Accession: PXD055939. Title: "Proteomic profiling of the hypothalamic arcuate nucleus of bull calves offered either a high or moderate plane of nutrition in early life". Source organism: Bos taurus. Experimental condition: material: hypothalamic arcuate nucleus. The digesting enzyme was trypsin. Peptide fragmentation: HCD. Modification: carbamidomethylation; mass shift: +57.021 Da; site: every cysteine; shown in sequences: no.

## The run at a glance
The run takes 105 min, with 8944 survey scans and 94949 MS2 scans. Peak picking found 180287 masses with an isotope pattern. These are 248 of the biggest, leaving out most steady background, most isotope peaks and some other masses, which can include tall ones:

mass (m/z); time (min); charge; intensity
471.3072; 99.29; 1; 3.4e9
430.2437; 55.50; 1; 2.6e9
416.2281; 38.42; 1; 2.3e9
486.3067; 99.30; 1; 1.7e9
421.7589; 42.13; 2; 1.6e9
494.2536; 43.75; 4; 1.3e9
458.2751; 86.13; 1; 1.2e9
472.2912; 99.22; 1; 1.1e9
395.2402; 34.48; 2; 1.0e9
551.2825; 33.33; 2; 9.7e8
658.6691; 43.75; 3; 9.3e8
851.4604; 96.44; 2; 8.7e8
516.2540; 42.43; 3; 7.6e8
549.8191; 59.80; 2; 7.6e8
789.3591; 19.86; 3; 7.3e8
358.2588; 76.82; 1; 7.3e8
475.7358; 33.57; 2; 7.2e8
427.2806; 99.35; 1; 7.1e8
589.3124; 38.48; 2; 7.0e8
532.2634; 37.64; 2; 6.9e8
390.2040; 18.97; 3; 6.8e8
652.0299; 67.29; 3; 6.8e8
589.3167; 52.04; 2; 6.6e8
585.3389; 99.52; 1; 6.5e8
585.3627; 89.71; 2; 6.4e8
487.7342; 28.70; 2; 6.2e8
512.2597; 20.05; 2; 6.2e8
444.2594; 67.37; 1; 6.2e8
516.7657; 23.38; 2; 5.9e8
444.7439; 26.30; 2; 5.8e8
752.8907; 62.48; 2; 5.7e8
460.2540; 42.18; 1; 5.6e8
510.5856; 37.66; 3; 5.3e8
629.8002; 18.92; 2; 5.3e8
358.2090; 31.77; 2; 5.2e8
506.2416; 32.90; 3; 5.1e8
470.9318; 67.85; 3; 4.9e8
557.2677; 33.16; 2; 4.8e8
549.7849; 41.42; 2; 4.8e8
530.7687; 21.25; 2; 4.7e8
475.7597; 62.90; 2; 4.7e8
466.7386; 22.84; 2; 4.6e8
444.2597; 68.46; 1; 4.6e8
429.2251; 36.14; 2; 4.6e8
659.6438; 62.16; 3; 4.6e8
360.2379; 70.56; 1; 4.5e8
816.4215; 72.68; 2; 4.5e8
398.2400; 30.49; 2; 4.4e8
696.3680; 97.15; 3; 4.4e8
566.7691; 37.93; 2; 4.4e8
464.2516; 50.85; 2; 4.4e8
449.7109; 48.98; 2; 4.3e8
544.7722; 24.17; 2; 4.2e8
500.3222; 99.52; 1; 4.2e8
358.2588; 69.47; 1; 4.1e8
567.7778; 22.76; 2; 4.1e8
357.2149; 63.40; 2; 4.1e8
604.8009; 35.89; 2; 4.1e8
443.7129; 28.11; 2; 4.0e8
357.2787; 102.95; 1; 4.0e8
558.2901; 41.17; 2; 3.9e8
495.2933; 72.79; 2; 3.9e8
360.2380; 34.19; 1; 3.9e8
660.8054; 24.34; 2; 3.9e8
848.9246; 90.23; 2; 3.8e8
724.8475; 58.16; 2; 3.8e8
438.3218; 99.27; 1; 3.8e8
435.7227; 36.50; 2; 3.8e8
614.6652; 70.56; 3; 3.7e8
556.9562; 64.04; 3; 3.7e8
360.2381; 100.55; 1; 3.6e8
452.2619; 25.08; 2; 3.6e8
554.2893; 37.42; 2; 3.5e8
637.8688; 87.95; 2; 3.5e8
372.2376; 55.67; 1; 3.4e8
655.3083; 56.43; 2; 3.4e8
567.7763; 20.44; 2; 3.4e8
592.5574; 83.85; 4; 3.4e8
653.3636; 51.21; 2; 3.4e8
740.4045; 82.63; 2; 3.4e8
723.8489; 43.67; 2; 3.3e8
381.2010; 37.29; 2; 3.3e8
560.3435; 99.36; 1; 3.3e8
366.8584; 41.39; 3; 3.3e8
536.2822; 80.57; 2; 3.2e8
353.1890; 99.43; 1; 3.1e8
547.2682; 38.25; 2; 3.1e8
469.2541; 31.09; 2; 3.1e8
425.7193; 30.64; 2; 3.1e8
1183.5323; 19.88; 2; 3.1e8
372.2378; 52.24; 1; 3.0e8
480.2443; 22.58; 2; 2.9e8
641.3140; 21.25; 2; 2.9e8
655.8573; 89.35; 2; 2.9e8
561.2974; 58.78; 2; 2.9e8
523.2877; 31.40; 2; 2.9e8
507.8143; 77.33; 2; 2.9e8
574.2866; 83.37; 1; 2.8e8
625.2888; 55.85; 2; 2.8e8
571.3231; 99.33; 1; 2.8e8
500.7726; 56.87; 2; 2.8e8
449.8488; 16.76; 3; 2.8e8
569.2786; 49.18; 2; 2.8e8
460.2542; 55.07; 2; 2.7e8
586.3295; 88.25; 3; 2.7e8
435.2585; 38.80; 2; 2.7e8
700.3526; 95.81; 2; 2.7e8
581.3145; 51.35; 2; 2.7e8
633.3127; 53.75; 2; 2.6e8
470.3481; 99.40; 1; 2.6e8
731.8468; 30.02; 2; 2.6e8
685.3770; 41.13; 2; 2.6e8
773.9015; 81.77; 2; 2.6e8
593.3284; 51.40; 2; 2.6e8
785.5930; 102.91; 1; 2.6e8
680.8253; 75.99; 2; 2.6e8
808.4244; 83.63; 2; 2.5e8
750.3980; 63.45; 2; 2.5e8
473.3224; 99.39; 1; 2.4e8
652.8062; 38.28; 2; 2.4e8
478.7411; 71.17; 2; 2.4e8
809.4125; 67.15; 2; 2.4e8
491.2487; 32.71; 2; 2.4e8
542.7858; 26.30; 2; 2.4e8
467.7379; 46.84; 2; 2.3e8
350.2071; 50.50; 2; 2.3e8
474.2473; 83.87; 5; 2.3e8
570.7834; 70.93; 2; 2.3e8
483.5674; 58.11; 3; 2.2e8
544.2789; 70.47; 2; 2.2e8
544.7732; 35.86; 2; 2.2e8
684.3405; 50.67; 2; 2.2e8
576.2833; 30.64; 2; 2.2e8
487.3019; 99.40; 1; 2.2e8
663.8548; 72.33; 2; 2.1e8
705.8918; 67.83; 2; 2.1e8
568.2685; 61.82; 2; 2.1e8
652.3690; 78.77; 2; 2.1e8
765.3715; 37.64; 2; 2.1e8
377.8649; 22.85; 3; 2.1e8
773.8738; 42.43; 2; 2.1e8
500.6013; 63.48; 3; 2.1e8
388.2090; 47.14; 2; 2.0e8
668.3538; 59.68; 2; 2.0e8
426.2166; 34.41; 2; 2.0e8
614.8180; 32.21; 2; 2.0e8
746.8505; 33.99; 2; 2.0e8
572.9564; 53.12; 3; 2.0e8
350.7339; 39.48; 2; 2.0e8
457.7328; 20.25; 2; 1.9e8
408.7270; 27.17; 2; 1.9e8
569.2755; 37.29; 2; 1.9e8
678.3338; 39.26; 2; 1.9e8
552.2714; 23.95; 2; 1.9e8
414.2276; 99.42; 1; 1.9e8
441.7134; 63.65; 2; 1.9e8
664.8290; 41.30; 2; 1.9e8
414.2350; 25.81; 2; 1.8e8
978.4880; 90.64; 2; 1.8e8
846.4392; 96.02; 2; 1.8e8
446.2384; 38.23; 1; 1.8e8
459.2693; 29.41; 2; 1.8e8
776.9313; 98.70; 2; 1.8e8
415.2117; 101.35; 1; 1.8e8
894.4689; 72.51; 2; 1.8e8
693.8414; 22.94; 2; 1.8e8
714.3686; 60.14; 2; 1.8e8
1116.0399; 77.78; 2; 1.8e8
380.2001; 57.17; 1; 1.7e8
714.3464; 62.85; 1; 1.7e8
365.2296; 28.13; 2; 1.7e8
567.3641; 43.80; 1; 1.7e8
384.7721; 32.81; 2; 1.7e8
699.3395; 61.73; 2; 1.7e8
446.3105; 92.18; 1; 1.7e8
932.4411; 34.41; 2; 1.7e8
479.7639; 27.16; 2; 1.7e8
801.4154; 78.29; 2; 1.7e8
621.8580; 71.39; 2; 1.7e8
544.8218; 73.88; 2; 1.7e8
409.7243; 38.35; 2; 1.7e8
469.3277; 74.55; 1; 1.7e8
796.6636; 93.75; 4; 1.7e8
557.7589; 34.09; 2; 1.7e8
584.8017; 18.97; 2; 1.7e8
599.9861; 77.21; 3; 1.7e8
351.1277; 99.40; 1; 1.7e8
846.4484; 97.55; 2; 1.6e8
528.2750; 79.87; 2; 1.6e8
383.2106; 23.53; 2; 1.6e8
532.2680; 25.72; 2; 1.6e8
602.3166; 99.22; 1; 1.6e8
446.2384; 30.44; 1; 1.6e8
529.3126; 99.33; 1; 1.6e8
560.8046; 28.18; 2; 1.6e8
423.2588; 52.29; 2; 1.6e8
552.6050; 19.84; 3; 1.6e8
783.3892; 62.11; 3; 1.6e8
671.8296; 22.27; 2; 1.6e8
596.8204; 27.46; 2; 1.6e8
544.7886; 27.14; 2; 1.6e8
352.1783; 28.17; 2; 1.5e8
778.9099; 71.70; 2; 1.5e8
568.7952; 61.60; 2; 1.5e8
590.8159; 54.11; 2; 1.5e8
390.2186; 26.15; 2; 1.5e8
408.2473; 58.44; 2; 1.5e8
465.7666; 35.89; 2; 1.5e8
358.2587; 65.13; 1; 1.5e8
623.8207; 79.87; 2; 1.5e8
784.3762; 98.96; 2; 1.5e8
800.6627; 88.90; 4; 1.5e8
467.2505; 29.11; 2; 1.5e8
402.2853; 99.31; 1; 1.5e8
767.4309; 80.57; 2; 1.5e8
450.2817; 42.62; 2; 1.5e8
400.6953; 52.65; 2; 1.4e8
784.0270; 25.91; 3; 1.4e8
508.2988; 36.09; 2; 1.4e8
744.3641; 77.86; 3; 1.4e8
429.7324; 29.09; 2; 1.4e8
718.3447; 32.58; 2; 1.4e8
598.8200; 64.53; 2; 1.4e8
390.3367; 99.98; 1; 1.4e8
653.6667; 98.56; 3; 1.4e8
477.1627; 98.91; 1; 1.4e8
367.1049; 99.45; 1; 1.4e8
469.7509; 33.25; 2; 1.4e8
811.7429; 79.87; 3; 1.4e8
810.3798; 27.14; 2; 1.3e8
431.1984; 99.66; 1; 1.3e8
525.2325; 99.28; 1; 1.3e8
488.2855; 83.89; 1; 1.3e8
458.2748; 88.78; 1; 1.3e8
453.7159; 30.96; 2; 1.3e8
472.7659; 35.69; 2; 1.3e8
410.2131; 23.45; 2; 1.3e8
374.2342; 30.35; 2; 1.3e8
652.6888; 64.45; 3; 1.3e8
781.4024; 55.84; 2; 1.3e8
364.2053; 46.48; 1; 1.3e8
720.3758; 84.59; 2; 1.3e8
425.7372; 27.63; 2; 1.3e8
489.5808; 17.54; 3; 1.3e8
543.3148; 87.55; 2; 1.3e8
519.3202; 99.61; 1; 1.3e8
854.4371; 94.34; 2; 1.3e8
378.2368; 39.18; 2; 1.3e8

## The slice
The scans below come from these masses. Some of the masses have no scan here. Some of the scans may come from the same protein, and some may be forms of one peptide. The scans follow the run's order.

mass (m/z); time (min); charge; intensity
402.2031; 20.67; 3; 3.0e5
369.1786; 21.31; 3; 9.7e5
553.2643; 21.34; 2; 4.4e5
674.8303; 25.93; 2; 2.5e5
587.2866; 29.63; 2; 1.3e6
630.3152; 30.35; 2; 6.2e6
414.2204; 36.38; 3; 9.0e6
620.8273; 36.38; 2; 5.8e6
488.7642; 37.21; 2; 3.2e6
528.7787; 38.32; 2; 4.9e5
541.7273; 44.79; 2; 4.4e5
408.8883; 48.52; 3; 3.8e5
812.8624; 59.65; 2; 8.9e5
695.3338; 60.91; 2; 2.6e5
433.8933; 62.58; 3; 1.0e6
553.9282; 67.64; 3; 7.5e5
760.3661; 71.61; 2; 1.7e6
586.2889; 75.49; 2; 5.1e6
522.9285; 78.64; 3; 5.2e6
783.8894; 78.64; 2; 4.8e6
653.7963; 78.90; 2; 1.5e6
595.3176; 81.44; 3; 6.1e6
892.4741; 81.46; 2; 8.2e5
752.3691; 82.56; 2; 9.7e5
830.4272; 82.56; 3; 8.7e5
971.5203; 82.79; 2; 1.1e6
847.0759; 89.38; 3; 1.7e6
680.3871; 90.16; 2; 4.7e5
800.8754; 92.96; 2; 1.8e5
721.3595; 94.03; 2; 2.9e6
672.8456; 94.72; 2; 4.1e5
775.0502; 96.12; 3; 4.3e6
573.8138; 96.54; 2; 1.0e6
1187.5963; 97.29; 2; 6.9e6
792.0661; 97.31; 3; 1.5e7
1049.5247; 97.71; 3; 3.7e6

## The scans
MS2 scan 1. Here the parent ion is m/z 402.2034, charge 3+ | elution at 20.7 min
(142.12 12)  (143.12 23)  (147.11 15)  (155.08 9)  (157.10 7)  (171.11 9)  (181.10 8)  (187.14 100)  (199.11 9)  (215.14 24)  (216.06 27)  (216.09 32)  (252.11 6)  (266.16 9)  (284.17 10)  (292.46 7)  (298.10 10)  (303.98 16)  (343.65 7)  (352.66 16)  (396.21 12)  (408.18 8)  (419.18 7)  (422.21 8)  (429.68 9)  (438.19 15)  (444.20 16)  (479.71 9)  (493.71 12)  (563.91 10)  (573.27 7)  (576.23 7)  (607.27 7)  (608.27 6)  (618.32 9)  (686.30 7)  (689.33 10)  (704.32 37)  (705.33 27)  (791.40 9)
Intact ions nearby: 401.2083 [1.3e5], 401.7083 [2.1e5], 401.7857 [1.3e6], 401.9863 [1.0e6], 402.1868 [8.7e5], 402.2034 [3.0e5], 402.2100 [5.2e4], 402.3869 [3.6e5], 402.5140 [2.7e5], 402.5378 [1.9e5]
Putative peptide: unknown

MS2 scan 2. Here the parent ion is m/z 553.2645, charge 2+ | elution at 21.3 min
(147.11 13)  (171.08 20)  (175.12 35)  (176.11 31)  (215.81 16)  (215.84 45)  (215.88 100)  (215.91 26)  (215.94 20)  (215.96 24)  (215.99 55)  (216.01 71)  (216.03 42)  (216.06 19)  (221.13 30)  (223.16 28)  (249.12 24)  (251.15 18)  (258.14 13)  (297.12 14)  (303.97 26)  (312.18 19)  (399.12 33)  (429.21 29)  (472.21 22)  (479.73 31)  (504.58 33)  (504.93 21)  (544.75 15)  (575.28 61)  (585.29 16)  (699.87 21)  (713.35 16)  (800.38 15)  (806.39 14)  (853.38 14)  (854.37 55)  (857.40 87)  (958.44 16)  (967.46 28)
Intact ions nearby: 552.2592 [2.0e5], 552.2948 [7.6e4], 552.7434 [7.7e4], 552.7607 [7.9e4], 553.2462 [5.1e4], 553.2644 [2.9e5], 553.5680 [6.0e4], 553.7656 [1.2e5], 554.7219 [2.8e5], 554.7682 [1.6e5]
Putative peptide: FTGSQICHR 99%
From: Cytochrome b-c1 complex subunit 1, mitochondrial (UQCRC1, P31800)
Peak assignments: 175.12 [y1] | 221.13 [a2] | 249.12 [b2] | 312.18 [y2] | 429.21 [y7^2] | 472.21 [y3] | 479.73 [y8^2] | 544.75 [prec-NH3^2] | 585.29 [y4] | 713.35 [y5] | 800.38 [y6] | 857.40 [y7] | 958.44 [y8]

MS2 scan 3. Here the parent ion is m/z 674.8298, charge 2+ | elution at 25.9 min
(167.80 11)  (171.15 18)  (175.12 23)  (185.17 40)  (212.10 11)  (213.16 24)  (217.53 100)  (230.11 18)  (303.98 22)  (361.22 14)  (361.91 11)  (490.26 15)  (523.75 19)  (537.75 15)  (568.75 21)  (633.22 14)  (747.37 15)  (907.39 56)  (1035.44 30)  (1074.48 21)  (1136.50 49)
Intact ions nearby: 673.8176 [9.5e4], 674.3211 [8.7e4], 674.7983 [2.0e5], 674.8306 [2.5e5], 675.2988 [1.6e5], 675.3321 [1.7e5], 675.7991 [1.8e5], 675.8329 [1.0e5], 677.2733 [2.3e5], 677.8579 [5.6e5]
Putative peptide: VLTQCQEEVSR 99%
From: Ia antigen-associated invariant chain (CD74, A0A3Q1MEG8)
Peak assignments: 175.12 [y1] | 185.17 [a2] | 212.10 [internal TQ-H2O] | 213.16 [b2] | 230.11 [internal TQ] | 361.22 [y3] | 490.26 [y4] | 568.75 [y9^2] | 747.37 [y6] | 907.39 [y7] | 1035.44 [y8] | 1136.50 [y9]

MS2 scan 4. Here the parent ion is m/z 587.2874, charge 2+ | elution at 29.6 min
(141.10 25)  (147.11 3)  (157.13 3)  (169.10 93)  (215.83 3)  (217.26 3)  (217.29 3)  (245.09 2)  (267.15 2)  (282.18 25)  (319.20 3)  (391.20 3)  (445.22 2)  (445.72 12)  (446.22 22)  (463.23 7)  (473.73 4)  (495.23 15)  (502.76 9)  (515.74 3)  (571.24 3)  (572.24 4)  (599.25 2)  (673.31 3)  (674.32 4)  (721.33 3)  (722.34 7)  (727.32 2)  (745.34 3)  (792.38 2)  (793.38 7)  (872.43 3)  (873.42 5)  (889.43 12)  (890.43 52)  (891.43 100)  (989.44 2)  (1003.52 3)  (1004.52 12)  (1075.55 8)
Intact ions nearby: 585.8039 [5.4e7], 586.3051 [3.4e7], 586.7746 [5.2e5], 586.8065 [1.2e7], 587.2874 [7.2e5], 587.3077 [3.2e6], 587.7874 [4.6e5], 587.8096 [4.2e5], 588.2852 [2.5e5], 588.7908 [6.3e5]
Putative peptide: ALPM(+15.99)AGPEPM(+15.99)K 90%
From: Ia antigen-associated invariant chain (CD74, A0A3Q1MEG8)
Peak assignments: 147.11 [y1] | 157.13 [a2] | 282.18 [b3] | 391.20 [y3] | 463.23 [y9-CH4SO^2] | 495.23 [y9^2] | 674.32 [y6] | 989.44 [y9]

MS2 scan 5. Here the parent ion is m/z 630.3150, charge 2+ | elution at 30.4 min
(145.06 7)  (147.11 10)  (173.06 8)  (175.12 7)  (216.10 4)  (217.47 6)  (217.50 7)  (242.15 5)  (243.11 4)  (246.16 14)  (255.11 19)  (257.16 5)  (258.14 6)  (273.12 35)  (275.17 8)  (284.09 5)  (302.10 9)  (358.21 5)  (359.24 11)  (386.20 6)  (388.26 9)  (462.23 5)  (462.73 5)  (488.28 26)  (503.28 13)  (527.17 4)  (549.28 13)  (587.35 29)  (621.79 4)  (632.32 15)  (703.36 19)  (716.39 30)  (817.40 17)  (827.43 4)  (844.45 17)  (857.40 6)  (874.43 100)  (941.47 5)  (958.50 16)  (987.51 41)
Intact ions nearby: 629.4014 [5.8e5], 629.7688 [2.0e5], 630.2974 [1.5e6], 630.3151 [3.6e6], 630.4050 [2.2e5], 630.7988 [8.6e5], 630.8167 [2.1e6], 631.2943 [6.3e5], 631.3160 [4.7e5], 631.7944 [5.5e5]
Putative peptide: GSQLGNAEDLQK 99%
From: Apolipoprotein A-IV (APOA4, Q32PJ2)
Peak assignments: 145.06 [b2] | 147.11 [y1] | 216.10 [internal SQ] | 242.15 [internal QL] | 243.11 [internal GNA] | 255.11 [b3-H2O] | 257.16 [y2-H2O] | 258.14 [y2-NH3] | 273.12 [b3] | 275.17 [y2] | 358.21 [a4] | 386.20 [b4] | 388.26 [y3] | 503.28 [y4] | 549.28 [y10-H2O^2] | 632.32 [y5] | 703.36 [y6] | 817.40 [y7] | 857.40 [y8-NH3] | 874.43 [y8] | 987.51 [y9]

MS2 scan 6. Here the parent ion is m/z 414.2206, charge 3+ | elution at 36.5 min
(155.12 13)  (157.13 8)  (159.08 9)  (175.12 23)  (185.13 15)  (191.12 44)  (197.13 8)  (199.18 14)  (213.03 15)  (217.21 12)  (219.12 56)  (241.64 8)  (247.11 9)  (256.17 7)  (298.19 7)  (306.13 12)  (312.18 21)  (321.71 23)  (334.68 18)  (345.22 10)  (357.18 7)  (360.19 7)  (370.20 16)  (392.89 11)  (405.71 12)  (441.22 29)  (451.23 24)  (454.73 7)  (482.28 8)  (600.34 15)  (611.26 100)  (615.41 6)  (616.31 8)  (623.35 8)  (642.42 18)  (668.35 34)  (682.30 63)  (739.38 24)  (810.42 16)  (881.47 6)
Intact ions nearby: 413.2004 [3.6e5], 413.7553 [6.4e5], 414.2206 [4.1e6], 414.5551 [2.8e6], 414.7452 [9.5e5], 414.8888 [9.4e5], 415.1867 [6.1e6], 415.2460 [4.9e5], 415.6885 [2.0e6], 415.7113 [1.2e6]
Putative peptide: M(+15.99)VLAAAGGLEHR 99%
From: Cytochrome b-c1 complex subunit 1, mitochondrial (UQCRC1, P31800)
Peak assignments: 175.12 [y1] | 219.12 [a2] | 247.11 [b2] | 256.17 [internal LAA] | 312.18 [y2] | 334.68 [y6^2] | 360.19 [b3] | 370.20 [y7^2] | 392.89 [prec-CH4SO^3] | 405.71 [y8^2] | 441.22 [y3] | 623.35 [b8-CH4SO] | 668.35 [y6] | 739.38 [y7] | 810.42 [y8]

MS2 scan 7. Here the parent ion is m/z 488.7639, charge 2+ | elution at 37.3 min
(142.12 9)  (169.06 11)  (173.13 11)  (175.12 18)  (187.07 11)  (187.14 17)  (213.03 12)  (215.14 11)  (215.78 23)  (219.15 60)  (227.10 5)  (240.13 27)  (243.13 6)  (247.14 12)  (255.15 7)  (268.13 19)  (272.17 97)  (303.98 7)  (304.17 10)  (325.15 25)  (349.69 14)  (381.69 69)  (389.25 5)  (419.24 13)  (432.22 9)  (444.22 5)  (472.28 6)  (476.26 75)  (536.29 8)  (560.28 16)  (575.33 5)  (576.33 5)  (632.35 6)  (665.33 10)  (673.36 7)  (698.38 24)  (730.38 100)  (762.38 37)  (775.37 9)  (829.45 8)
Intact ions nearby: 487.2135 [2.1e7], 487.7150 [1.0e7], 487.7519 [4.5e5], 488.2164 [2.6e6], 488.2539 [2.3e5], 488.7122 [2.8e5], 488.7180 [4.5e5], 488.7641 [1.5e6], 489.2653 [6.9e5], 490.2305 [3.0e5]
Putative peptide: FVGLQERQ 99%
From: Epoxide hydrolase 1 (EPHX1, A0A3Q1M9R4)
Peak assignments: 219.15 [a2] | 247.14 [b2] | 304.17 [b3] | 432.22 [y3] | 560.28 [y4] | 673.36 [y5] | 730.38 [y6] | 829.45 [y7]

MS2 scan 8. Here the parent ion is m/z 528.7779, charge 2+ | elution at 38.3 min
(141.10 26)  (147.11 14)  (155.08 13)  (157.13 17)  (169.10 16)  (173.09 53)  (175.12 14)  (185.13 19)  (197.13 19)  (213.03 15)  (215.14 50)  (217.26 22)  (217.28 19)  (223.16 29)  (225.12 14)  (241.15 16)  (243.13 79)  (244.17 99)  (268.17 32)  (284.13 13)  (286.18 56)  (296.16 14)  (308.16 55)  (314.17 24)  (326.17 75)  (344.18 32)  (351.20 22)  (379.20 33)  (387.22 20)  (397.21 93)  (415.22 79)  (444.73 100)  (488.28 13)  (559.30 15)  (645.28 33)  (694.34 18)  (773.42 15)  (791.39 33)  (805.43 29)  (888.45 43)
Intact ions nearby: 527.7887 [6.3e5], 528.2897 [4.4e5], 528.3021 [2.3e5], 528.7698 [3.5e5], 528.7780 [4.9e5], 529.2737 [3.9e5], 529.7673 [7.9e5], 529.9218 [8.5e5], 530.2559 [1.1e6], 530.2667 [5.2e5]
Putative peptide: GPETLFAGHK 90%
From: Neurexin-2 (NRXN2, A0A3Q1M376)
Peak assignments: 147.11 [y1] | 155.08 [b2] | 284.13 [b3] | 387.22 [y7^2] | 559.30 [y5] | 773.42 [y7]

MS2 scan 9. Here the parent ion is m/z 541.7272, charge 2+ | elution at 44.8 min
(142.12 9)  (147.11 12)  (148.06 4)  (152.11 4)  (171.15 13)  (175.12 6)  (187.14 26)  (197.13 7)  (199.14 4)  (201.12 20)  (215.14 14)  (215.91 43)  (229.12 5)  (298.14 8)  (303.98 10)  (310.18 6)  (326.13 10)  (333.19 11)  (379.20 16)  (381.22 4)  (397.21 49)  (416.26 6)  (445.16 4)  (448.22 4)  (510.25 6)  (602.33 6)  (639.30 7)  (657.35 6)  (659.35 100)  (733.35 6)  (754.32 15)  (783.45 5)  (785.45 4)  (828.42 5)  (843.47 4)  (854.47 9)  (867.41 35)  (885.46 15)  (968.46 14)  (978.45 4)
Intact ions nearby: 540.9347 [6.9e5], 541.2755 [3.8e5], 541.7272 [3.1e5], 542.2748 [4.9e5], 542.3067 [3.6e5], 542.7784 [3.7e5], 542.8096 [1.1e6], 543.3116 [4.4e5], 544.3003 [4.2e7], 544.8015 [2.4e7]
Putative peptide: DSM(+15.99)DGLDWK 90%
From: Ia antigen-associated invariant chain (CD74, A0A3Q1MEG8)
Peak assignments: 147.11 [y1] | 333.19 [y2] | 448.22 [y3] | 733.35 [y6]

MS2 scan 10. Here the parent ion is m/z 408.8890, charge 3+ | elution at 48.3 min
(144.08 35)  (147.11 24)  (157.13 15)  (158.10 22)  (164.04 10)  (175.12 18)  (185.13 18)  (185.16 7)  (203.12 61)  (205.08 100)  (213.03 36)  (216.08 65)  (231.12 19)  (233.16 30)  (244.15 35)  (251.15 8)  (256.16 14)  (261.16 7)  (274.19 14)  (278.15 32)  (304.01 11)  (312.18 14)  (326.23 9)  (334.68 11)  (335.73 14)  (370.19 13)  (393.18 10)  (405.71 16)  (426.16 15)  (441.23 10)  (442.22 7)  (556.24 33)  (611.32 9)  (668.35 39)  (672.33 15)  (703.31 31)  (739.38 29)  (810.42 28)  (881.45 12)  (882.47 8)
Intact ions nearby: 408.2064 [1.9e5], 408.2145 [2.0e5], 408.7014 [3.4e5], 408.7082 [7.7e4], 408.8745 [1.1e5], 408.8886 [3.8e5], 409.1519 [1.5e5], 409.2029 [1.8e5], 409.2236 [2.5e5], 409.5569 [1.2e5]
Relative to scan 6, the neutral mass is about 15.99 Da lighter. The peaks in common include scan 6's y1, y2, y6, y6^2, y7, y7^2, y8 and y8^2. Moved by the same mass: that scan's b2 to 231.12.
Putative peptide: MVLAAAGGLEHR 99%
From: Cytochrome b-c1 complex subunit 1, mitochondrial (UQCRC1, P31800)
Peak assignments: 175.12 [y1] | 203.12 [a2] | 231.12 [b2] | 256.16 [internal LAA] | 312.18 [y2] | 334.68 [y6^2] | 370.19 [y7^2] | 405.71 [y8^2] | 611.32 [y5] | 668.35 [y6] | 739.38 [y7] | 810.42 [y8] | 881.45 [y9]

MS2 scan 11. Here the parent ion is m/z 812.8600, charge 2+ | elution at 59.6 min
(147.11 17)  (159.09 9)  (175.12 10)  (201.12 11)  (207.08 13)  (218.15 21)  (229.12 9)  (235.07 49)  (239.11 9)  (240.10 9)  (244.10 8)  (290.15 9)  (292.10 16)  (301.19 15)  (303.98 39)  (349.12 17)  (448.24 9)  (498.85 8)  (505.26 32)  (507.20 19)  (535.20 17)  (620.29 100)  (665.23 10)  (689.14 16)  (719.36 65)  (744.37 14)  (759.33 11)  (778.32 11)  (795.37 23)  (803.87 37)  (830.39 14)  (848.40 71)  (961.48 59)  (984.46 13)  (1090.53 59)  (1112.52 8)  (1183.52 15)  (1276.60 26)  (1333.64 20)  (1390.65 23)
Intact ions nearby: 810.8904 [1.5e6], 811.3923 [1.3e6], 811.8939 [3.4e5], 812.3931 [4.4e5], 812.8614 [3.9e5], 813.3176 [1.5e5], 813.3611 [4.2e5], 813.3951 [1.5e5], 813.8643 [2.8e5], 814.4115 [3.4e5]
Putative peptide: M(+15.99)SGGWELEVN(+0.98)GTEAK 99%
From: Complement component 1 Q subcomponent-binding protein, mitochondrial (C1QBP, Q3T0B6)
Peak assignments: 147.11 [y1] | 159.09 [imm W] | 201.12 [y2-NH3] | 207.08 [a2] | 218.15 [y2] | 229.12 [internal EV] | 235.07 [b2] | 292.10 [b3] | 349.12 [b4] | 448.24 [y4] | 505.26 [y5] | 507.20 [a5] | 535.20 [b5] | 620.29 [y6] | 719.36 [y7] | 830.39 [y8-H2O] | 848.40 [y8] | 961.48 [y9] | 1090.53 [y10] | 1276.60 [y11] | 1390.65 [y13]

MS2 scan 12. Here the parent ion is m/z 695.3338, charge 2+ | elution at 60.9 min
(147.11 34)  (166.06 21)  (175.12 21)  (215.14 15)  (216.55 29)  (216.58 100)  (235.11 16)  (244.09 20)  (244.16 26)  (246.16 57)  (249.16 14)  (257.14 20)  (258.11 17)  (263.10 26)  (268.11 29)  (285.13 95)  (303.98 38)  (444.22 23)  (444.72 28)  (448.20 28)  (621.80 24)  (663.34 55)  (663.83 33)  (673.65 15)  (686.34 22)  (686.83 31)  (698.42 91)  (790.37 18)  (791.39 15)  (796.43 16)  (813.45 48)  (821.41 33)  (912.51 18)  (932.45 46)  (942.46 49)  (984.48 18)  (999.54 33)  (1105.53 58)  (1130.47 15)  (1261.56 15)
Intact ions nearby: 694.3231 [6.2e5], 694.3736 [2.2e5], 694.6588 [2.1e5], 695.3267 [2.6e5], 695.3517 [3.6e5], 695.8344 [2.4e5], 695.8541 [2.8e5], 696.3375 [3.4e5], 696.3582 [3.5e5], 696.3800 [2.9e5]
Putative peptide: FHYGFNSNYLK 99%
From: Epoxide hydrolase 1 (EPHX1, A0A3Q1M9R4)
Peak assignments: 147.11 [y1] | 257.14 [a2] | 285.13 [b2] | 448.20 [b3] | 621.80 [y10^2] | 686.34 [prec-H2O^2] | 686.83 [prec-H2O^2 iso1] | 942.46 [y8] | 1105.53 [y9] | 1130.47 [b9]

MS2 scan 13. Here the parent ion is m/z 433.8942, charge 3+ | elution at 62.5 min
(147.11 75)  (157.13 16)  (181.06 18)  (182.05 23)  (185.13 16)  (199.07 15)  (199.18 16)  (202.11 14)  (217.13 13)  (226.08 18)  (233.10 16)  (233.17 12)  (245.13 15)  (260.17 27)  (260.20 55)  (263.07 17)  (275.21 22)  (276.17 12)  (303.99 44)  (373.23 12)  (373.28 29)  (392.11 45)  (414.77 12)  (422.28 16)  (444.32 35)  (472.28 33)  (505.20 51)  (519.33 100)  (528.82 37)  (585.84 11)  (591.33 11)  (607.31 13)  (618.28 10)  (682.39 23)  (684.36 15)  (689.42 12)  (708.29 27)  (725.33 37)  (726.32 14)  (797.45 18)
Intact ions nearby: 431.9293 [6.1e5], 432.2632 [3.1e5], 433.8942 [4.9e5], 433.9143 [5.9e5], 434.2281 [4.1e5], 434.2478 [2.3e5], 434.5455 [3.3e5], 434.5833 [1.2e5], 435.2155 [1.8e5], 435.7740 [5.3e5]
Putative peptide: DM(+15.99)ELIYPFKK 99%
From: Epoxide hydrolase 1 (EPHX1, A0A3Q1M9R4)
Peak assignments: 147.11 [y1] | 199.07 [b2-CH4SO] | 260.17 [y4^2] | 263.07 [b2] | 275.21 [y2] | 373.23 [internal PFK] | 392.11 [b3] | 422.28 [y3] | 505.20 [b4] | 519.33 [y4] | 618.28 [b5] | 682.39 [y5]

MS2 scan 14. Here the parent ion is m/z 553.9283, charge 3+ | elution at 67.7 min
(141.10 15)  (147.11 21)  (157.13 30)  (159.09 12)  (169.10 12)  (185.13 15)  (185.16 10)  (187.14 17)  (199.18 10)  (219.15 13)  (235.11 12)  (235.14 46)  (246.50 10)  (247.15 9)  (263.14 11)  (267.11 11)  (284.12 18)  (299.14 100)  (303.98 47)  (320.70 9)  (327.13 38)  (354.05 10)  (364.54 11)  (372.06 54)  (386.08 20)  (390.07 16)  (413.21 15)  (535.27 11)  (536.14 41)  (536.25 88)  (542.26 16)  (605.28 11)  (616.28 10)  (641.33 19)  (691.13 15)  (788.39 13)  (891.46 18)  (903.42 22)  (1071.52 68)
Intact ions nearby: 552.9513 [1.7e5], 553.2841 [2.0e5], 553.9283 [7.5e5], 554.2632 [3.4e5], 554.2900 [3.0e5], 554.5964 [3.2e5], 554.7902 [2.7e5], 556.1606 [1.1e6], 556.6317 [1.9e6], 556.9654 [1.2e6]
Putative peptide: YYYVPADFVEHEK 99%
From: Phosphorylase b kinase regulatory subunit (PHKB, A0ABI0NLX4)
Peak assignments: 141.10 [internal PA-CO] | 147.11 [y1] | 169.10 [internal PA] | 219.15 [internal FV-CO] | 235.14 [internal YV-CO] | 247.15 [internal FV] | 263.14 [internal YV] | 267.11 [internal EH] | 284.12 [internal PAD] | 299.14 [a2] | 327.13 [b2] | 413.21 [y3] | 536.25 [y9^2] | 542.26 [y4] | 641.33 [y5] | 788.39 [y6] | 903.42 [y7] | 1071.52 [y9]

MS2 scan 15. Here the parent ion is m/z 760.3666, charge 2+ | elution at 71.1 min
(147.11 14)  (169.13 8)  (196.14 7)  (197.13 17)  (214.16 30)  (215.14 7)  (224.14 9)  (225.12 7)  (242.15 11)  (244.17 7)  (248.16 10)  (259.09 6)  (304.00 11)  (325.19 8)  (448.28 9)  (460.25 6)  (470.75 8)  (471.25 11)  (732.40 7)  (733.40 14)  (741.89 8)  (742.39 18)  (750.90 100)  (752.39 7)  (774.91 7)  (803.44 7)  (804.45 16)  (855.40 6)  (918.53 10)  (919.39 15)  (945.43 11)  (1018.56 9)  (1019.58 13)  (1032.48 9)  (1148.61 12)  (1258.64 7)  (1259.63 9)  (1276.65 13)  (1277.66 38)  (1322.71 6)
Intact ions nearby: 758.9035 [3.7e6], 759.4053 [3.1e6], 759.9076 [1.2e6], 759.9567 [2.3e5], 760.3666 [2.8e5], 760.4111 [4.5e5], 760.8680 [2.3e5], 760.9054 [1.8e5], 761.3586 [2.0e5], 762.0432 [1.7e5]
Putative peptide: YPNLISYSYM(+15.99)PR 90%
From: Epoxide hydrolase 1 (EPHX1, A0A3Q1M9R4)
Peak assignments: 855.40 [y7-CH4SO] | 919.39 [y7] | 1032.48 [y8] | 1259.63 [y10]

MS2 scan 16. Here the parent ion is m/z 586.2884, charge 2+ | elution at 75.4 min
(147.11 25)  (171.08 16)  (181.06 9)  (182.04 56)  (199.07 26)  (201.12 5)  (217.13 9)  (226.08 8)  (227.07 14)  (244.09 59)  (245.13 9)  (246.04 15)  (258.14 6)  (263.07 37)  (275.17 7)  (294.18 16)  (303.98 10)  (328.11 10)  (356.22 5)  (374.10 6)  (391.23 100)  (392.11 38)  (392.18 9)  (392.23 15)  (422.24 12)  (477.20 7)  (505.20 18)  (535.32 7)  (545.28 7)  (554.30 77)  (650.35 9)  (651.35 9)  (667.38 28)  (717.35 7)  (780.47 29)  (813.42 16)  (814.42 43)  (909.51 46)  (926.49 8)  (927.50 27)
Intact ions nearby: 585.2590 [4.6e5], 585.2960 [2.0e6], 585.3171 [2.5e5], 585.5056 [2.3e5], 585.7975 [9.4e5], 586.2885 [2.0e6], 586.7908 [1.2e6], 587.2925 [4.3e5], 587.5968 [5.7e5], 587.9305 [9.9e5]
Against scan 13, the neutral mass is about 128.10 Da lighter. The peaks in common include that scan's b2, b3, b4 and y1. Shifted by that mass: that scan's y3 to 294.18 (y2 here), y4 to 391.23 (y3 here), y5 to 554.30 (y4 here).
Putative peptide: DM(+15.99)ELIYPFK 99%
From: Epoxide hydrolase 1 (EPHX1, A0A3Q1M9R4)
Peak assignments: 147.11 [y1] | 199.07 [b2-CH4SO] | 217.13 [internal PF-CO] | 245.13 [internal PF] | 263.07 [b2] | 294.18 [y2] | 328.11 [b3-CH4SO] | 356.22 [internal ELI] | 374.10 [b3-H2O] | 391.23 [y3] | 392.11 [b3] | 477.20 [a4] | 505.20 [b4] | 554.30 [y4] | 650.35 [y5-NH3] | 667.38 [y5] | 717.35 [b6-CH4SO] | 780.47 [y6] | 909.51 [y7]

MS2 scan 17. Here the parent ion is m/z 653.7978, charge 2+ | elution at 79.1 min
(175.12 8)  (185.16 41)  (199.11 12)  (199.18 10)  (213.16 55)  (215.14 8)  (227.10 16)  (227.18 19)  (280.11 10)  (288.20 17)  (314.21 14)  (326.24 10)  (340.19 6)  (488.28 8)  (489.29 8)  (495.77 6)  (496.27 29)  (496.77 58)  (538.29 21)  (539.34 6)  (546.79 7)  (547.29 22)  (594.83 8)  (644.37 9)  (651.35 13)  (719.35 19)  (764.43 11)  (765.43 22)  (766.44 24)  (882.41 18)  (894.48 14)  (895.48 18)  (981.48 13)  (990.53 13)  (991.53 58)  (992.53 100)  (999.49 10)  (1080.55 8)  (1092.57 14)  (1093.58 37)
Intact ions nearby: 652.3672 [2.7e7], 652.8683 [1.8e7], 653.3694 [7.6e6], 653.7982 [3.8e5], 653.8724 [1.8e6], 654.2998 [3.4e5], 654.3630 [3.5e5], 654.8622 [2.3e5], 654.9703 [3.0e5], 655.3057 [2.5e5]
Putative peptide: CFGGLFGYTER 60%
From: Epoxide hydrolase 1 (EPHX1, A0A3Q1M9R4), if the peptide is right
Peak assignments: 175.12 [y1] | 280.11 [a2] | 981.48 [y9-H2O] | 999.49 [y9]
Looks chimeric with: VLTPELYAELR, charge 2, m/z 652.37; its peaks: 213.16 [b2] | 288.20 [y2] | 314.21 [b3] | 488.28 [y4] | 651.35 [y5] | 764.43 [y6] | 990.53 [y8]

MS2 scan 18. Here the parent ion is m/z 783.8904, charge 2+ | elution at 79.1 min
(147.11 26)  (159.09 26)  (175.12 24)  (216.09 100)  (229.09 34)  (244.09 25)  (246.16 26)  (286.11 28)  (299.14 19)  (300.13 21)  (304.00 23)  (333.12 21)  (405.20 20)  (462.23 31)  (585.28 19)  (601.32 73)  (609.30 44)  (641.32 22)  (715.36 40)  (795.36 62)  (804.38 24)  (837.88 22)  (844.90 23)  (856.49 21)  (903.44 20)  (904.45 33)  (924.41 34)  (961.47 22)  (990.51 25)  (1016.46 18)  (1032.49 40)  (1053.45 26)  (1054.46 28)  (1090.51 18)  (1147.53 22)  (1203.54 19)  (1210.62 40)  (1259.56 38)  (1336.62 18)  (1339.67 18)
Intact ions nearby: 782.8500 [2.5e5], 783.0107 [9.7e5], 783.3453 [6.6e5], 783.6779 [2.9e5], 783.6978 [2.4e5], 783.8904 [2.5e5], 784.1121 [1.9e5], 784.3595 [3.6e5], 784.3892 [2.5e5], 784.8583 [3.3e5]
Putative peptide: NNGAGYFVEHLAFK 90%
From: Cytochrome b-c1 complex subunit 1, mitochondrial (UQCRC1, P31800)
Peak assignments: 147.11 [y1] | 229.09 [b2] | 286.11 [b3] | 1210.62 [y10]
Looks chimeric with: AFVHWYVGEGM(+15.99)EEGEFSEAR, charge 3, m/z 782.68; its peaks: 175.12 [y1] | 246.16 [y2] | 462.23 [y4] | 609.30 [y5] | 641.32 [b5] | 795.36 [y7] | 924.41 [y8] | 1053.45 [y9]

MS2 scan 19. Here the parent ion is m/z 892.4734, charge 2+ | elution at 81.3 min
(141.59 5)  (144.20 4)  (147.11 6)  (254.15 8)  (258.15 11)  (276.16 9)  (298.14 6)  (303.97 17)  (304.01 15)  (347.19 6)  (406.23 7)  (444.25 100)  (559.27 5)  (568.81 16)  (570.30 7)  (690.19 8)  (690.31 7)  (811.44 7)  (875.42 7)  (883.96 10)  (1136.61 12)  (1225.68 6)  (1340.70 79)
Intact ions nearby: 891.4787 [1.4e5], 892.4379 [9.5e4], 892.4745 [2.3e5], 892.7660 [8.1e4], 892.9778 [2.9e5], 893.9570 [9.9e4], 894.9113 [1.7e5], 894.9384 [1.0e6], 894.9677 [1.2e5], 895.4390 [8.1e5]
Putative peptide: NRDLAIQLGMLDPAEK 90%
From: Peroxiredoxin-6 (PRDX6, O77834)
Peak assignments: 147.11 [y1] | 258.15 [y2-H2O] | 276.16 [y2] | 298.14 [internal PAE] | 347.19 [y3] | 444.25 [y4] | 559.27 [y5] | 570.30 [b5] | 811.44 [b7] | 883.96 [prec-NH3^2] | 1225.68 [b11] | 1340.70 [b12]

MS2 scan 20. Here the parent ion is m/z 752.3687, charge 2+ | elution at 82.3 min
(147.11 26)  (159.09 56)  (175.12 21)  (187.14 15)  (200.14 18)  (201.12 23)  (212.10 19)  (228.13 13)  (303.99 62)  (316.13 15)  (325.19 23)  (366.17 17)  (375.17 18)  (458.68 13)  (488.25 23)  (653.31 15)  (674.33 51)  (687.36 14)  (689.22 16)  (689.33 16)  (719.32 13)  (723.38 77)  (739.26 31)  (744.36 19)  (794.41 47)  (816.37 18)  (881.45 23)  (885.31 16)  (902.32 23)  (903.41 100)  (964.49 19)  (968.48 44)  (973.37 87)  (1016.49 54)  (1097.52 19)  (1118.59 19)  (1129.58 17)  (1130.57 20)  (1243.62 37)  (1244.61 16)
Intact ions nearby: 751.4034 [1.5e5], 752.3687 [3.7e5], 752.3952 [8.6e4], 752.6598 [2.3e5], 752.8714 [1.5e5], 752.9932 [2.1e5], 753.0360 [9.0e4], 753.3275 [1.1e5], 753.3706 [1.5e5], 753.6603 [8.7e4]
Relative to scan 15, this peptide measures about 16.00 Da lighter. Shifted by that mass: that scan's y7 to 903.41, y8 to 1016.49, y10 to 1243.62.
Putative peptide: YPNLISYSYMPR 99%
From: Epoxide hydrolase 1 (EPHX1, A0A3Q1M9R4)
Peak assignments: 175.12 [y1] | 325.19 [internal PNL] | 375.17 [b3] | 488.25 [b4] | 653.31 [y5] | 816.37 [y6] | 903.41 [y7] | 1016.49 [y8] | 1129.58 [y9] | 1243.62 [y10]

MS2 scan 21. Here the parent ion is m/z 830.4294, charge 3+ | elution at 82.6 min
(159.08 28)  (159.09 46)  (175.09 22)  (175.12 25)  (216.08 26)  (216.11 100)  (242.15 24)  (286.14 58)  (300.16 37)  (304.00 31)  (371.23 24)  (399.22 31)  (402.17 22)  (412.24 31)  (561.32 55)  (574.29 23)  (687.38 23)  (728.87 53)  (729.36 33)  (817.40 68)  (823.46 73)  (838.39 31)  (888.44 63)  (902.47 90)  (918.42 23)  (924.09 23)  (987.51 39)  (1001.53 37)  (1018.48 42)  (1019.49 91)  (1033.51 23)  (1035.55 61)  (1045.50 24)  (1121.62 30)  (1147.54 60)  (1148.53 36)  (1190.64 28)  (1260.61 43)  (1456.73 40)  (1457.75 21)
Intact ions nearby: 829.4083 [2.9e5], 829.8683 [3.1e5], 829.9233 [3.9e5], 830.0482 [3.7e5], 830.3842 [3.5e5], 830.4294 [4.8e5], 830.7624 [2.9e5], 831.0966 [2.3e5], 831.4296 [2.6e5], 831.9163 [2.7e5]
Putative peptide: ATYAQALQSVPETQVSQLDNGLR 90%
From: Cytochrome b-c1 complex subunit 1, mitochondrial (UQCRC1, P31800)
Peak assignments: 175.12 [y1] | 399.22 [y7-H2O^2] | 574.29 [y5] | 687.38 [y6] | 728.87 [y13^2] | 902.47 [y8] | 1001.53 [y9] | 1456.73 [y13]

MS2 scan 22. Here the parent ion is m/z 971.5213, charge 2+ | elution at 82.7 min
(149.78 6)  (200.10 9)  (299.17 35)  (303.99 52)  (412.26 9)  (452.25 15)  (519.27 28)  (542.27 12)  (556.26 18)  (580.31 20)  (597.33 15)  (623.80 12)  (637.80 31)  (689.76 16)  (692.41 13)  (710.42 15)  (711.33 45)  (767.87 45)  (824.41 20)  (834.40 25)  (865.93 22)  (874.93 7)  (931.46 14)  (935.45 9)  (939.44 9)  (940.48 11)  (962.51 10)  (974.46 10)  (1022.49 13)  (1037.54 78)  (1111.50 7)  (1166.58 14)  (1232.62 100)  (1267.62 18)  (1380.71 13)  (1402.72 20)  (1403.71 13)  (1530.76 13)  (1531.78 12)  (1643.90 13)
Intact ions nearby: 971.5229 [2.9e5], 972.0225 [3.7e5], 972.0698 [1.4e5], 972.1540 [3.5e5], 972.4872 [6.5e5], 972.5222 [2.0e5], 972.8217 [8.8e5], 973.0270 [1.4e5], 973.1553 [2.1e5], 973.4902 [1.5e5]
Putative peptide: QAVLGAGLPISTPCTTIN(+0.98)K 90%
From: Acetyl-CoA acetyltransferase, mitochondrial (ACAT1, Q29RZ0)
Peak assignments: 200.10 [b2] | 299.17 [b3] | 412.26 [b4] | 452.25 [b5-NH3] | 580.31 [b7-NH3] | 597.33 [b7] | 692.41 [b8-H2O] | 710.42 [b8] | 834.40 [y7] | 935.45 [y8] | 962.51 [prec-H2O^2] | 1022.49 [y9] | 1232.62 [y11] | 1402.72 [y13] | 1530.76 [y15] | 1643.90 [y16]

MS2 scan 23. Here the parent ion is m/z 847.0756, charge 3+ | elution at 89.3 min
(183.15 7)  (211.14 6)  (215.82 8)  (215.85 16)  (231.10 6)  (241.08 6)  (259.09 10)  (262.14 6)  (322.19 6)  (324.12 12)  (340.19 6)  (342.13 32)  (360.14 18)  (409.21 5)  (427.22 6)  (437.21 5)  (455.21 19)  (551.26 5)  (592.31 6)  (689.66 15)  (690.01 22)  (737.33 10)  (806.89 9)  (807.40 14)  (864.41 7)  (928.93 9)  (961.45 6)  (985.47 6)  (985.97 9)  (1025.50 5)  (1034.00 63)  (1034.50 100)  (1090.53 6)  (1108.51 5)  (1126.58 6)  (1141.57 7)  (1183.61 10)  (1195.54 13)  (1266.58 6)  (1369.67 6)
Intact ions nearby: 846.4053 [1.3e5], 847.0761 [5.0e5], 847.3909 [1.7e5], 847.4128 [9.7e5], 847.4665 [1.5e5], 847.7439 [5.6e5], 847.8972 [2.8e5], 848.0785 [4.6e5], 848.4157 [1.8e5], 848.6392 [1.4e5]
Putative peptide: EETLPLEDGWWGPGVRPTAGEDK 99%
From: Epoxide hydrolase 1 (EPHX1, A0A3Q1M9R4)
Peak assignments: 183.15 [internal LP-CO] | 211.14 [internal LP] | 231.10 [a2] | 241.08 [b2-H2O] | 259.09 [b2] | 262.14 [y2] | 340.19 [internal PLE] | 342.13 [b3-H2O] | 360.14 [b3] | 455.21 [b4-H2O] | 592.31 [y12^2] | 806.89 [y15^2] | 807.40 [y15^2 iso1] | 864.41 [y16^2] | 928.93 [y17^2] | 985.47 [y18^2] | 985.97 [y18^2 iso1] | 1034.00 [y19^2] | 1034.50 [y19^2 iso1] | 1090.53 [y20^2] | 1126.58 [y11] | 1183.61 [y12] | 1369.67 [y13]

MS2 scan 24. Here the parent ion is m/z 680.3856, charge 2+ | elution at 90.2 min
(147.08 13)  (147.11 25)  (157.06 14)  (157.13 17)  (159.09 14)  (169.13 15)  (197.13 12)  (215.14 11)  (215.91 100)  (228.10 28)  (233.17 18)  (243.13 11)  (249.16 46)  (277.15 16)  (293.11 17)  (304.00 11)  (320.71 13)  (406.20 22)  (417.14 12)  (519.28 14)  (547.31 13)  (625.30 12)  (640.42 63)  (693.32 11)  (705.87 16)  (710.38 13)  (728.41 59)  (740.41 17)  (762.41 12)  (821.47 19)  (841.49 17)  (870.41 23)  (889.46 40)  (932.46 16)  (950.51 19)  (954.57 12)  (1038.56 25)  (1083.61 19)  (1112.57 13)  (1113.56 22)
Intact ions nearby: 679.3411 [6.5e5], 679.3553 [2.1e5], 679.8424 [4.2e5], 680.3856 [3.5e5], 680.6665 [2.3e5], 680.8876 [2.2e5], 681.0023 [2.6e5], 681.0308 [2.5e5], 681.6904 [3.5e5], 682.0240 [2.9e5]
Putative peptide: IYELLPHISFK 99%
From: Eukaryotic translation initiation factor 4E family member 3 (EIF4E3, A0AAA9S9N7)
Peak assignments: 147.11 [y1] | 249.16 [a2] | 277.15 [b2] | 406.20 [b3] | 519.28 [b4] | 728.41 [y6] | 841.49 [y7] | 954.57 [y8] | 1083.61 [y9]

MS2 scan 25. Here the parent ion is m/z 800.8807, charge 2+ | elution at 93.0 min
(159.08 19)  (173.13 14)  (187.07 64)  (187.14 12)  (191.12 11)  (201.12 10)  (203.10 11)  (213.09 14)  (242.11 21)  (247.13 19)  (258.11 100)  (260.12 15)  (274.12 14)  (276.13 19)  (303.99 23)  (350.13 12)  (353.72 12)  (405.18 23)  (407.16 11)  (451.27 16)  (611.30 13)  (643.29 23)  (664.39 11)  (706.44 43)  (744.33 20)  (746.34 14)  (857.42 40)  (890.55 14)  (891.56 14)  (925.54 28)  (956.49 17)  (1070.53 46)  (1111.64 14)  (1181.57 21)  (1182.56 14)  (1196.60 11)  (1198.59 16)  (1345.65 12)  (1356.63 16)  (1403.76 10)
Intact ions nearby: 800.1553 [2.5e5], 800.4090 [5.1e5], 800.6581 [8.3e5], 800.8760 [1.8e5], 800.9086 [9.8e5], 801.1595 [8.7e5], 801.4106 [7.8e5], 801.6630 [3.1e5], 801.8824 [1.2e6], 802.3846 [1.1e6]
Putative peptide: TDWQNVFRTYDR 50%
From: Programmed cell death protein 6 (PDCD6, A0AAA9T4F5), if the peptide is right
Peak assignments: 744.33 [b6] | 857.42 [y6] | 956.49 [y7] | 1070.53 [y8] | 1181.57 [y9-NH3] | 1198.59 [y9]

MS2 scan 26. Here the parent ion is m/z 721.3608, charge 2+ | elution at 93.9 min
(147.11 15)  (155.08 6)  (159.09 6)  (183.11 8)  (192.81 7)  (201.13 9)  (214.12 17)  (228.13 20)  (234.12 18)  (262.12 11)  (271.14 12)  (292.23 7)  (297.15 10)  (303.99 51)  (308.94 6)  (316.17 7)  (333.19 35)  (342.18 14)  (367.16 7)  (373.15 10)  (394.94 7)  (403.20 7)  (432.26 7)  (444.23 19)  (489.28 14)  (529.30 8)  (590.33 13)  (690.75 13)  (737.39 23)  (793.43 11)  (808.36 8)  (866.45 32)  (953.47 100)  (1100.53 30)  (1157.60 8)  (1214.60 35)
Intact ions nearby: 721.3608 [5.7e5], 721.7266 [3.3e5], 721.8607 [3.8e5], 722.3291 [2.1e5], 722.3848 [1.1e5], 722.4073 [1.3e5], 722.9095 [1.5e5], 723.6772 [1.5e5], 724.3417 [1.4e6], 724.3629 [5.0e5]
Putative peptide: AGVNFSEFTGVWK 99%
From: Programmed cell death protein 6 (PDCD6, A0AAA9T4F5)
Peak assignments: 147.11 [y1] | 159.09 [imm W] | 214.12 [internal VN] | 228.13 [b3] | 234.12 [internal NF-CO] | 262.12 [internal NF] | 271.14 [internal GVN] | 316.17 [y2-NH3] | 333.19 [y2] | 342.18 [b4] | 432.26 [y3] | 444.23 [internal TGVW] | 489.28 [y4] | 590.33 [y5] | 737.39 [y6] | 866.45 [y7] | 953.47 [y8] | 1100.53 [y9] | 1214.60 [y10]

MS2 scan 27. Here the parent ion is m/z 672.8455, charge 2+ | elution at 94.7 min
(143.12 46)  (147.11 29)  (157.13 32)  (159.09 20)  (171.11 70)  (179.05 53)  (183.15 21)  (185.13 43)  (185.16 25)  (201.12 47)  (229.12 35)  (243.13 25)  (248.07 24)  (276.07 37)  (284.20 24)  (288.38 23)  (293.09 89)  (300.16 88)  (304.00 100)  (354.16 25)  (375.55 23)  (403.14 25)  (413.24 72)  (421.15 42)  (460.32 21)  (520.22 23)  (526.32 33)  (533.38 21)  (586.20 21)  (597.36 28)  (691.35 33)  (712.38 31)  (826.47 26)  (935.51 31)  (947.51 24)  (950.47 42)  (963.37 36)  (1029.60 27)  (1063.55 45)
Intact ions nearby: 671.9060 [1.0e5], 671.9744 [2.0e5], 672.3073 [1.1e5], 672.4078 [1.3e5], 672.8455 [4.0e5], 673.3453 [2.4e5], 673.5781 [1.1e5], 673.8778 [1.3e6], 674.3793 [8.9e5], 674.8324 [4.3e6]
Putative peptide: AVELLADIVQNC 99%
From: Cytochrome b-c1 complex subunit 1, mitochondrial (UQCRC1, P31800)
Peak assignments: 143.12 [a2] | 157.13 [internal LA-CO] | 171.11 [b2] | 179.05 [y1] | 185.13 [internal LA] | 201.12 [internal VE-CO] | 229.12 [internal VE] | 243.13 [internal EL] | 276.07 [y2-NH3] | 293.09 [y2] | 300.16 [b3] | 403.14 [y3-H2O] | 413.24 [b4] | 421.15 [y3] | 520.22 [y4] | 526.32 [b5] | 597.36 [b6] | 712.38 [b7]

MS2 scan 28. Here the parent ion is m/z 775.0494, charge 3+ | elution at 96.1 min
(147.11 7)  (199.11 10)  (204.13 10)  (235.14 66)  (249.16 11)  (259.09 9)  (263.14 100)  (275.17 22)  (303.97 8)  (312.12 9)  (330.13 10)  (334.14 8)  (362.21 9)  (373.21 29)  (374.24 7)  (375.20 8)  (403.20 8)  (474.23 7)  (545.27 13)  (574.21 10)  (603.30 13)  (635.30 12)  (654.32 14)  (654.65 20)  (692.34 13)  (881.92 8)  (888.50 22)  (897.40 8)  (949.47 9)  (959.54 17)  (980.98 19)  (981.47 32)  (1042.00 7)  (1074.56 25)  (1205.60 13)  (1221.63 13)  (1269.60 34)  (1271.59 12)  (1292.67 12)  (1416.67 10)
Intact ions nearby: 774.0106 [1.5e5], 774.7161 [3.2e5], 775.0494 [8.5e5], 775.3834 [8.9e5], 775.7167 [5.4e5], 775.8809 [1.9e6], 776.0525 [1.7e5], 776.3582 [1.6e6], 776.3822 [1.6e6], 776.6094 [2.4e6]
Putative peptide: VYVPTGFAAFPCELM(+15.99)HLPEK at M+1 85%; alternatively VYVPTGFAAFP(+15.99)CELMHLPEK at M+1 5%
The doubt is over which residue is modified.
From: Epoxide hydrolase 1 (EPHX1, A0A3Q1M9R4)
Peak assignments, assuming the first: 147.11 [y1] | 199.11 [internal PT] | 235.14 [a2] | 263.14 [b2] | 362.21 [b3] | 373.21 [y3] | 403.20 [internal PTGF] | 474.23 [internal PTGFA] | 545.27 [internal PTGFAA] | 603.30 [y10-CH4SO^2] | 635.30 [y10^2] | 654.32 [y17^3] | 654.65 [y17^3 iso1] | 881.92 [y15^2] | 980.98 [y17^2] | 981.47 [y17^2 iso1] | 1205.60 [y10-CH4SO] | 1269.60 [y10] | 1416.67 [y11]

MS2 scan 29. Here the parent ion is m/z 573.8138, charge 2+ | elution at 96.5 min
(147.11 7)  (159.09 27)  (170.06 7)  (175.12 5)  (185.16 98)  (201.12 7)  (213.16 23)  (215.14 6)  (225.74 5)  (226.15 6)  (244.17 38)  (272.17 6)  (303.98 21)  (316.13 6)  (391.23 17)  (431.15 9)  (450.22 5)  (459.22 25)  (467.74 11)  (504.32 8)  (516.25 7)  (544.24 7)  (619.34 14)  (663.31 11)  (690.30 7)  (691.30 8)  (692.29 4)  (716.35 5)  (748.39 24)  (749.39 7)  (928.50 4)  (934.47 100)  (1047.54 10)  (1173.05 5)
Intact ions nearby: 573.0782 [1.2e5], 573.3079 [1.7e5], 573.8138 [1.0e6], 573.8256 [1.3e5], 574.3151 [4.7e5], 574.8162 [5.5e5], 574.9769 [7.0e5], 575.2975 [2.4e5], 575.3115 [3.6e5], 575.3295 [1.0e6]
Putative peptide: VIWEDIFPK 99%
From: Glycogen debranching enzyme (AGL, A0AAA9SJD1)
Peak assignments: 147.11 [y1] | 159.09 [imm W] | 185.16 [a2] | 213.16 [b2] | 226.15 [y2-H2O] | 244.17 [y2] | 316.13 [internal WE] | 391.23 [y3] | 431.15 [internal WED] | 459.22 [y7-NH3^2] | 467.74 [y7^2] | 504.32 [y4] | 544.24 [internal IWED] | 619.34 [y5] | 748.39 [y6] | 934.47 [y7] | 1047.54 [y8]

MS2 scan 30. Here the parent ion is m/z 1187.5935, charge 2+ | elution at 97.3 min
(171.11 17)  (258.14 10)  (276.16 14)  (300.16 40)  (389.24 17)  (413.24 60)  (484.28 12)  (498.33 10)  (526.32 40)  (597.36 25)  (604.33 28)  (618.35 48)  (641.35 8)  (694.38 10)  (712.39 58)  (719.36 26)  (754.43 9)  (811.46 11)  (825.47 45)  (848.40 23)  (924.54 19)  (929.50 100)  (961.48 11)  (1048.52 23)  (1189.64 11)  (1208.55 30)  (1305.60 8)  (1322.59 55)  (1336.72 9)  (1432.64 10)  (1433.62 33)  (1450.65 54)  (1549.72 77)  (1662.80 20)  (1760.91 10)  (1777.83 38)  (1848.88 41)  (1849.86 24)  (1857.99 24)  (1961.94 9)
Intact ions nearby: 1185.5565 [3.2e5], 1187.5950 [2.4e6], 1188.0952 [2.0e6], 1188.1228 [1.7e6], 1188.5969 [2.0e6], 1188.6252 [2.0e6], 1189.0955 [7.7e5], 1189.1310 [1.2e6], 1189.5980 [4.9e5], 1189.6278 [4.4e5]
Against scan 27, this peptide measures about 1029.50 Da heavier. The peaks in common include scan 27's b2, b3, b4, b5, b6 and b7. Shifted by that mass: that scan's y1 to 1208.55 (y10 here), y2 to 1322.59 (y11 here), y3 to 1450.65 (y12 here), y4 to 1549.72 (y13 here).
Putative peptide: AVELLADIVQNCSLEDSQIEK 99%
From: Cytochrome b-c1 complex subunit 1, mitochondrial (UQCRC1, P31800)
Peak assignments: 171.11 [b2] | 258.14 [y2-H2O] | 276.16 [y2] | 300.16 [b3] | 389.24 [y3] | 413.24 [b4] | 526.32 [b5] | 597.36 [b6] | 604.33 [y5] | 694.38 [b7-H2O] | 712.39 [b7] | 719.36 [y6] | 825.47 [b8] | 848.40 [y7] | 924.54 [b9] | 961.48 [y8] | 1048.52 [y9] | 1208.55 [y10] | 1322.59 [y11] | 1432.64 [y12-H2O] | 1433.62 [y12-NH3] | 1450.65 [y12] | 1549.72 [y13] | 1662.80 [y14] | 1777.83 [y15] | 1848.88 [y16] | 1961.94 [y17]

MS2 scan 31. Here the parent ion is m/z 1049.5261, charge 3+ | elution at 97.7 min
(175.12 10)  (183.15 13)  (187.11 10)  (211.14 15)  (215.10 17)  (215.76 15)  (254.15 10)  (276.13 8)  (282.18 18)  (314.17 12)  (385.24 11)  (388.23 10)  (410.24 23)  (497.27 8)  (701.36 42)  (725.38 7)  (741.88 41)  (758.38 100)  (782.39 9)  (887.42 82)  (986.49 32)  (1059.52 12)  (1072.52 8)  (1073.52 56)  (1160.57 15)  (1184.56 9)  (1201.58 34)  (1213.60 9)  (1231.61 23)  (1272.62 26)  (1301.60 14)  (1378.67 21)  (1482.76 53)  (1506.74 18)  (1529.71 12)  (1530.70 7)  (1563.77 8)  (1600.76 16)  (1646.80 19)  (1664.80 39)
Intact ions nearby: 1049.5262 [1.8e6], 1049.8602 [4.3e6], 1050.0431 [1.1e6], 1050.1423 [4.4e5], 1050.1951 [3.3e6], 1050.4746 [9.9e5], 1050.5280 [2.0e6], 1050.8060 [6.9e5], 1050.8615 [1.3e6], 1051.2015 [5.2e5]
Putative peptide: DVVFNYLHATAFQGTPLAQSVEGPSENVR 99%
From: Cytochrome b-c1 complex subunit 1, mitochondrial (UQCRC1, P31800)
Peak assignments: 175.12 [y1] | 183.15 [internal PL-CO] | 187.11 [a2] | 211.14 [internal PL] | 215.10 [b2] | 276.13 [internal FQ] | 282.18 [internal PLA] | 314.17 [b3] | 388.23 [y3] | 410.24 [internal PLAQ] | 497.27 [internal PLAQS] | 701.36 [y6] | 741.88 [y14^2] | 758.38 [y7] | 782.39 [b14^2] | 887.42 [y8] | 986.49 [y9] | 1059.52 [b9] | 1072.52 [b20-NH3^2] | 1073.52 [y10] | 1160.57 [b10] | 1184.56 [y11-NH3] | 1201.58 [y11] | 1213.60 [b11-H2O] | 1231.61 [b11] | 1272.62 [y12] | 1378.67 [b12] | 1482.76 [y14] | 1506.74 [b13] | 1563.77 [b14] | 1646.80 [b15-H2O] | 1664.80 [b15]
Looks chimeric with: ATVLLADINDFSTVNDVYK, charge 2, m/z 1049.54; its peaks: 385.24 [b4] | 1301.60 [y11] | 1529.71 [y13] | 1600.76 [y14]

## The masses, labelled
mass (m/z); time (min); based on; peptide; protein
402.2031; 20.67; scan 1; unlabelled; -
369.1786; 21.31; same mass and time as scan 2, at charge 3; FTGSQICHR; UQCRC1
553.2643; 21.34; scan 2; FTGSQICHR; UQCRC1
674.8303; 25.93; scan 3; VLTQCQEEVSR; CD74
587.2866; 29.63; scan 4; ALPM(+15.99)AGPEPM(+15.99)K; CD74
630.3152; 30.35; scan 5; GSQLGNAEDLQK; APOA4
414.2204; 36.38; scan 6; M(+15.99)VLAAAGGLEHR; UQCRC1
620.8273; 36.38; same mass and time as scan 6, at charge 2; M(+15.99)VLAAAGGLEHR; UQCRC1
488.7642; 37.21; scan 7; FVGLQERQ; EPHX1
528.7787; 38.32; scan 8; GPETLFAGHK; NRXN2
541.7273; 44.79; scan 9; DSM(+15.99)DGLDWK; CD74
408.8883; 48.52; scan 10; MVLAAAGGLEHR; UQCRC1
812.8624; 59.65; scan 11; M(+15.99)SGGWELEVN(+0.98)GTEAK; C1QBP
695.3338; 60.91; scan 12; FHYGFNSNYLK; EPHX1
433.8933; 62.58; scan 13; DM(+15.99)ELIYPFKK; EPHX1
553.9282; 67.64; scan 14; YYYVPADFVEHEK; PHKB
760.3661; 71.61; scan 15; YPNLISYSYM(+15.99)PR; EPHX1
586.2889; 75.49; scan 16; DM(+15.99)ELIYPFK; EPHX1
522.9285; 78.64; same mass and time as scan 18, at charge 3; NNGAGYFVEHLAFK; UQCRC1
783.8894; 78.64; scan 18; NNGAGYFVEHLAFK; UQCRC1
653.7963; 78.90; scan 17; CFGGLFGYTER (uncertain); EPHX1, if the peptide is right
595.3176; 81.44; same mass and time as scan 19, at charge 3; NRDLAIQLGMLDPAEK; PRDX6
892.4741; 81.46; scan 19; NRDLAIQLGMLDPAEK; PRDX6
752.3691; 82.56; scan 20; YPNLISYSYMPR; EPHX1
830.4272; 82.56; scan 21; ATYAQALQSVPETQVSQLDNGLR; UQCRC1
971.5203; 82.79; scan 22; QAVLGAGLPISTPCTTIN(+0.98)K; ACAT1
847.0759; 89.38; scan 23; EETLPLEDGWWGPGVRPTAGEDK; EPHX1
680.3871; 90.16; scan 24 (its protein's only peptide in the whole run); IYELLPHISFK; EIF4E3 (rests on one peptide)
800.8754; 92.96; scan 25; TDWQNVFRTYDR (uncertain); PDCD6, if the peptide is right
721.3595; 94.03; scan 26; AGVNFSEFTGVWK; PDCD6
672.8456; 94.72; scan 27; AVELLADIVQNC; UQCRC1
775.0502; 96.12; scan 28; VYVPTGFAAFPCELM(+15.99)HLPEK at M+1 (site uncertain); EPHX1
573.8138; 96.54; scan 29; VIWEDIFPK; AGL
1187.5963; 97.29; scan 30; AVELLADIVQNCSLEDSQIEK; UQCRC1
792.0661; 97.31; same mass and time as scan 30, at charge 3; AVELLADIVQNCSLEDSQIEK; UQCRC1
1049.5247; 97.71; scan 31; DVVFNYLHATAFQGTPLAQSVEGPSENVR; UQCRC1

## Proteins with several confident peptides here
- Scans 2, 6, 10, 18, 21, 27, 30 and 31: 7 peptides of Cytochrome b-c1 complex subunit 1, mitochondrial (UQCRC1, P31800). These scans cover residues 36-58, 86-99, 143-163, 181-209, 229-240 and 270-278 of its 480 residues.
- Scans 3, 4 and 9: 3 peptides of Ia antigen-associated invariant chain (CD74, A0A3Q1MEG8). These scans cover residues 101-111, 153-161 and 191-201 of its 268 residues.
- Scans 7, 12, 13, 15, 16, 20, 23 and 28: 7 peptides of Epoxide hydrolase 1 (EPHX1, A0A3Q1M9R4). These scans cover residues 83-105, 140-150, 337-346, 447-466, 472-483 and 503-510 of its 510 residues. Scan 17 may belong here too.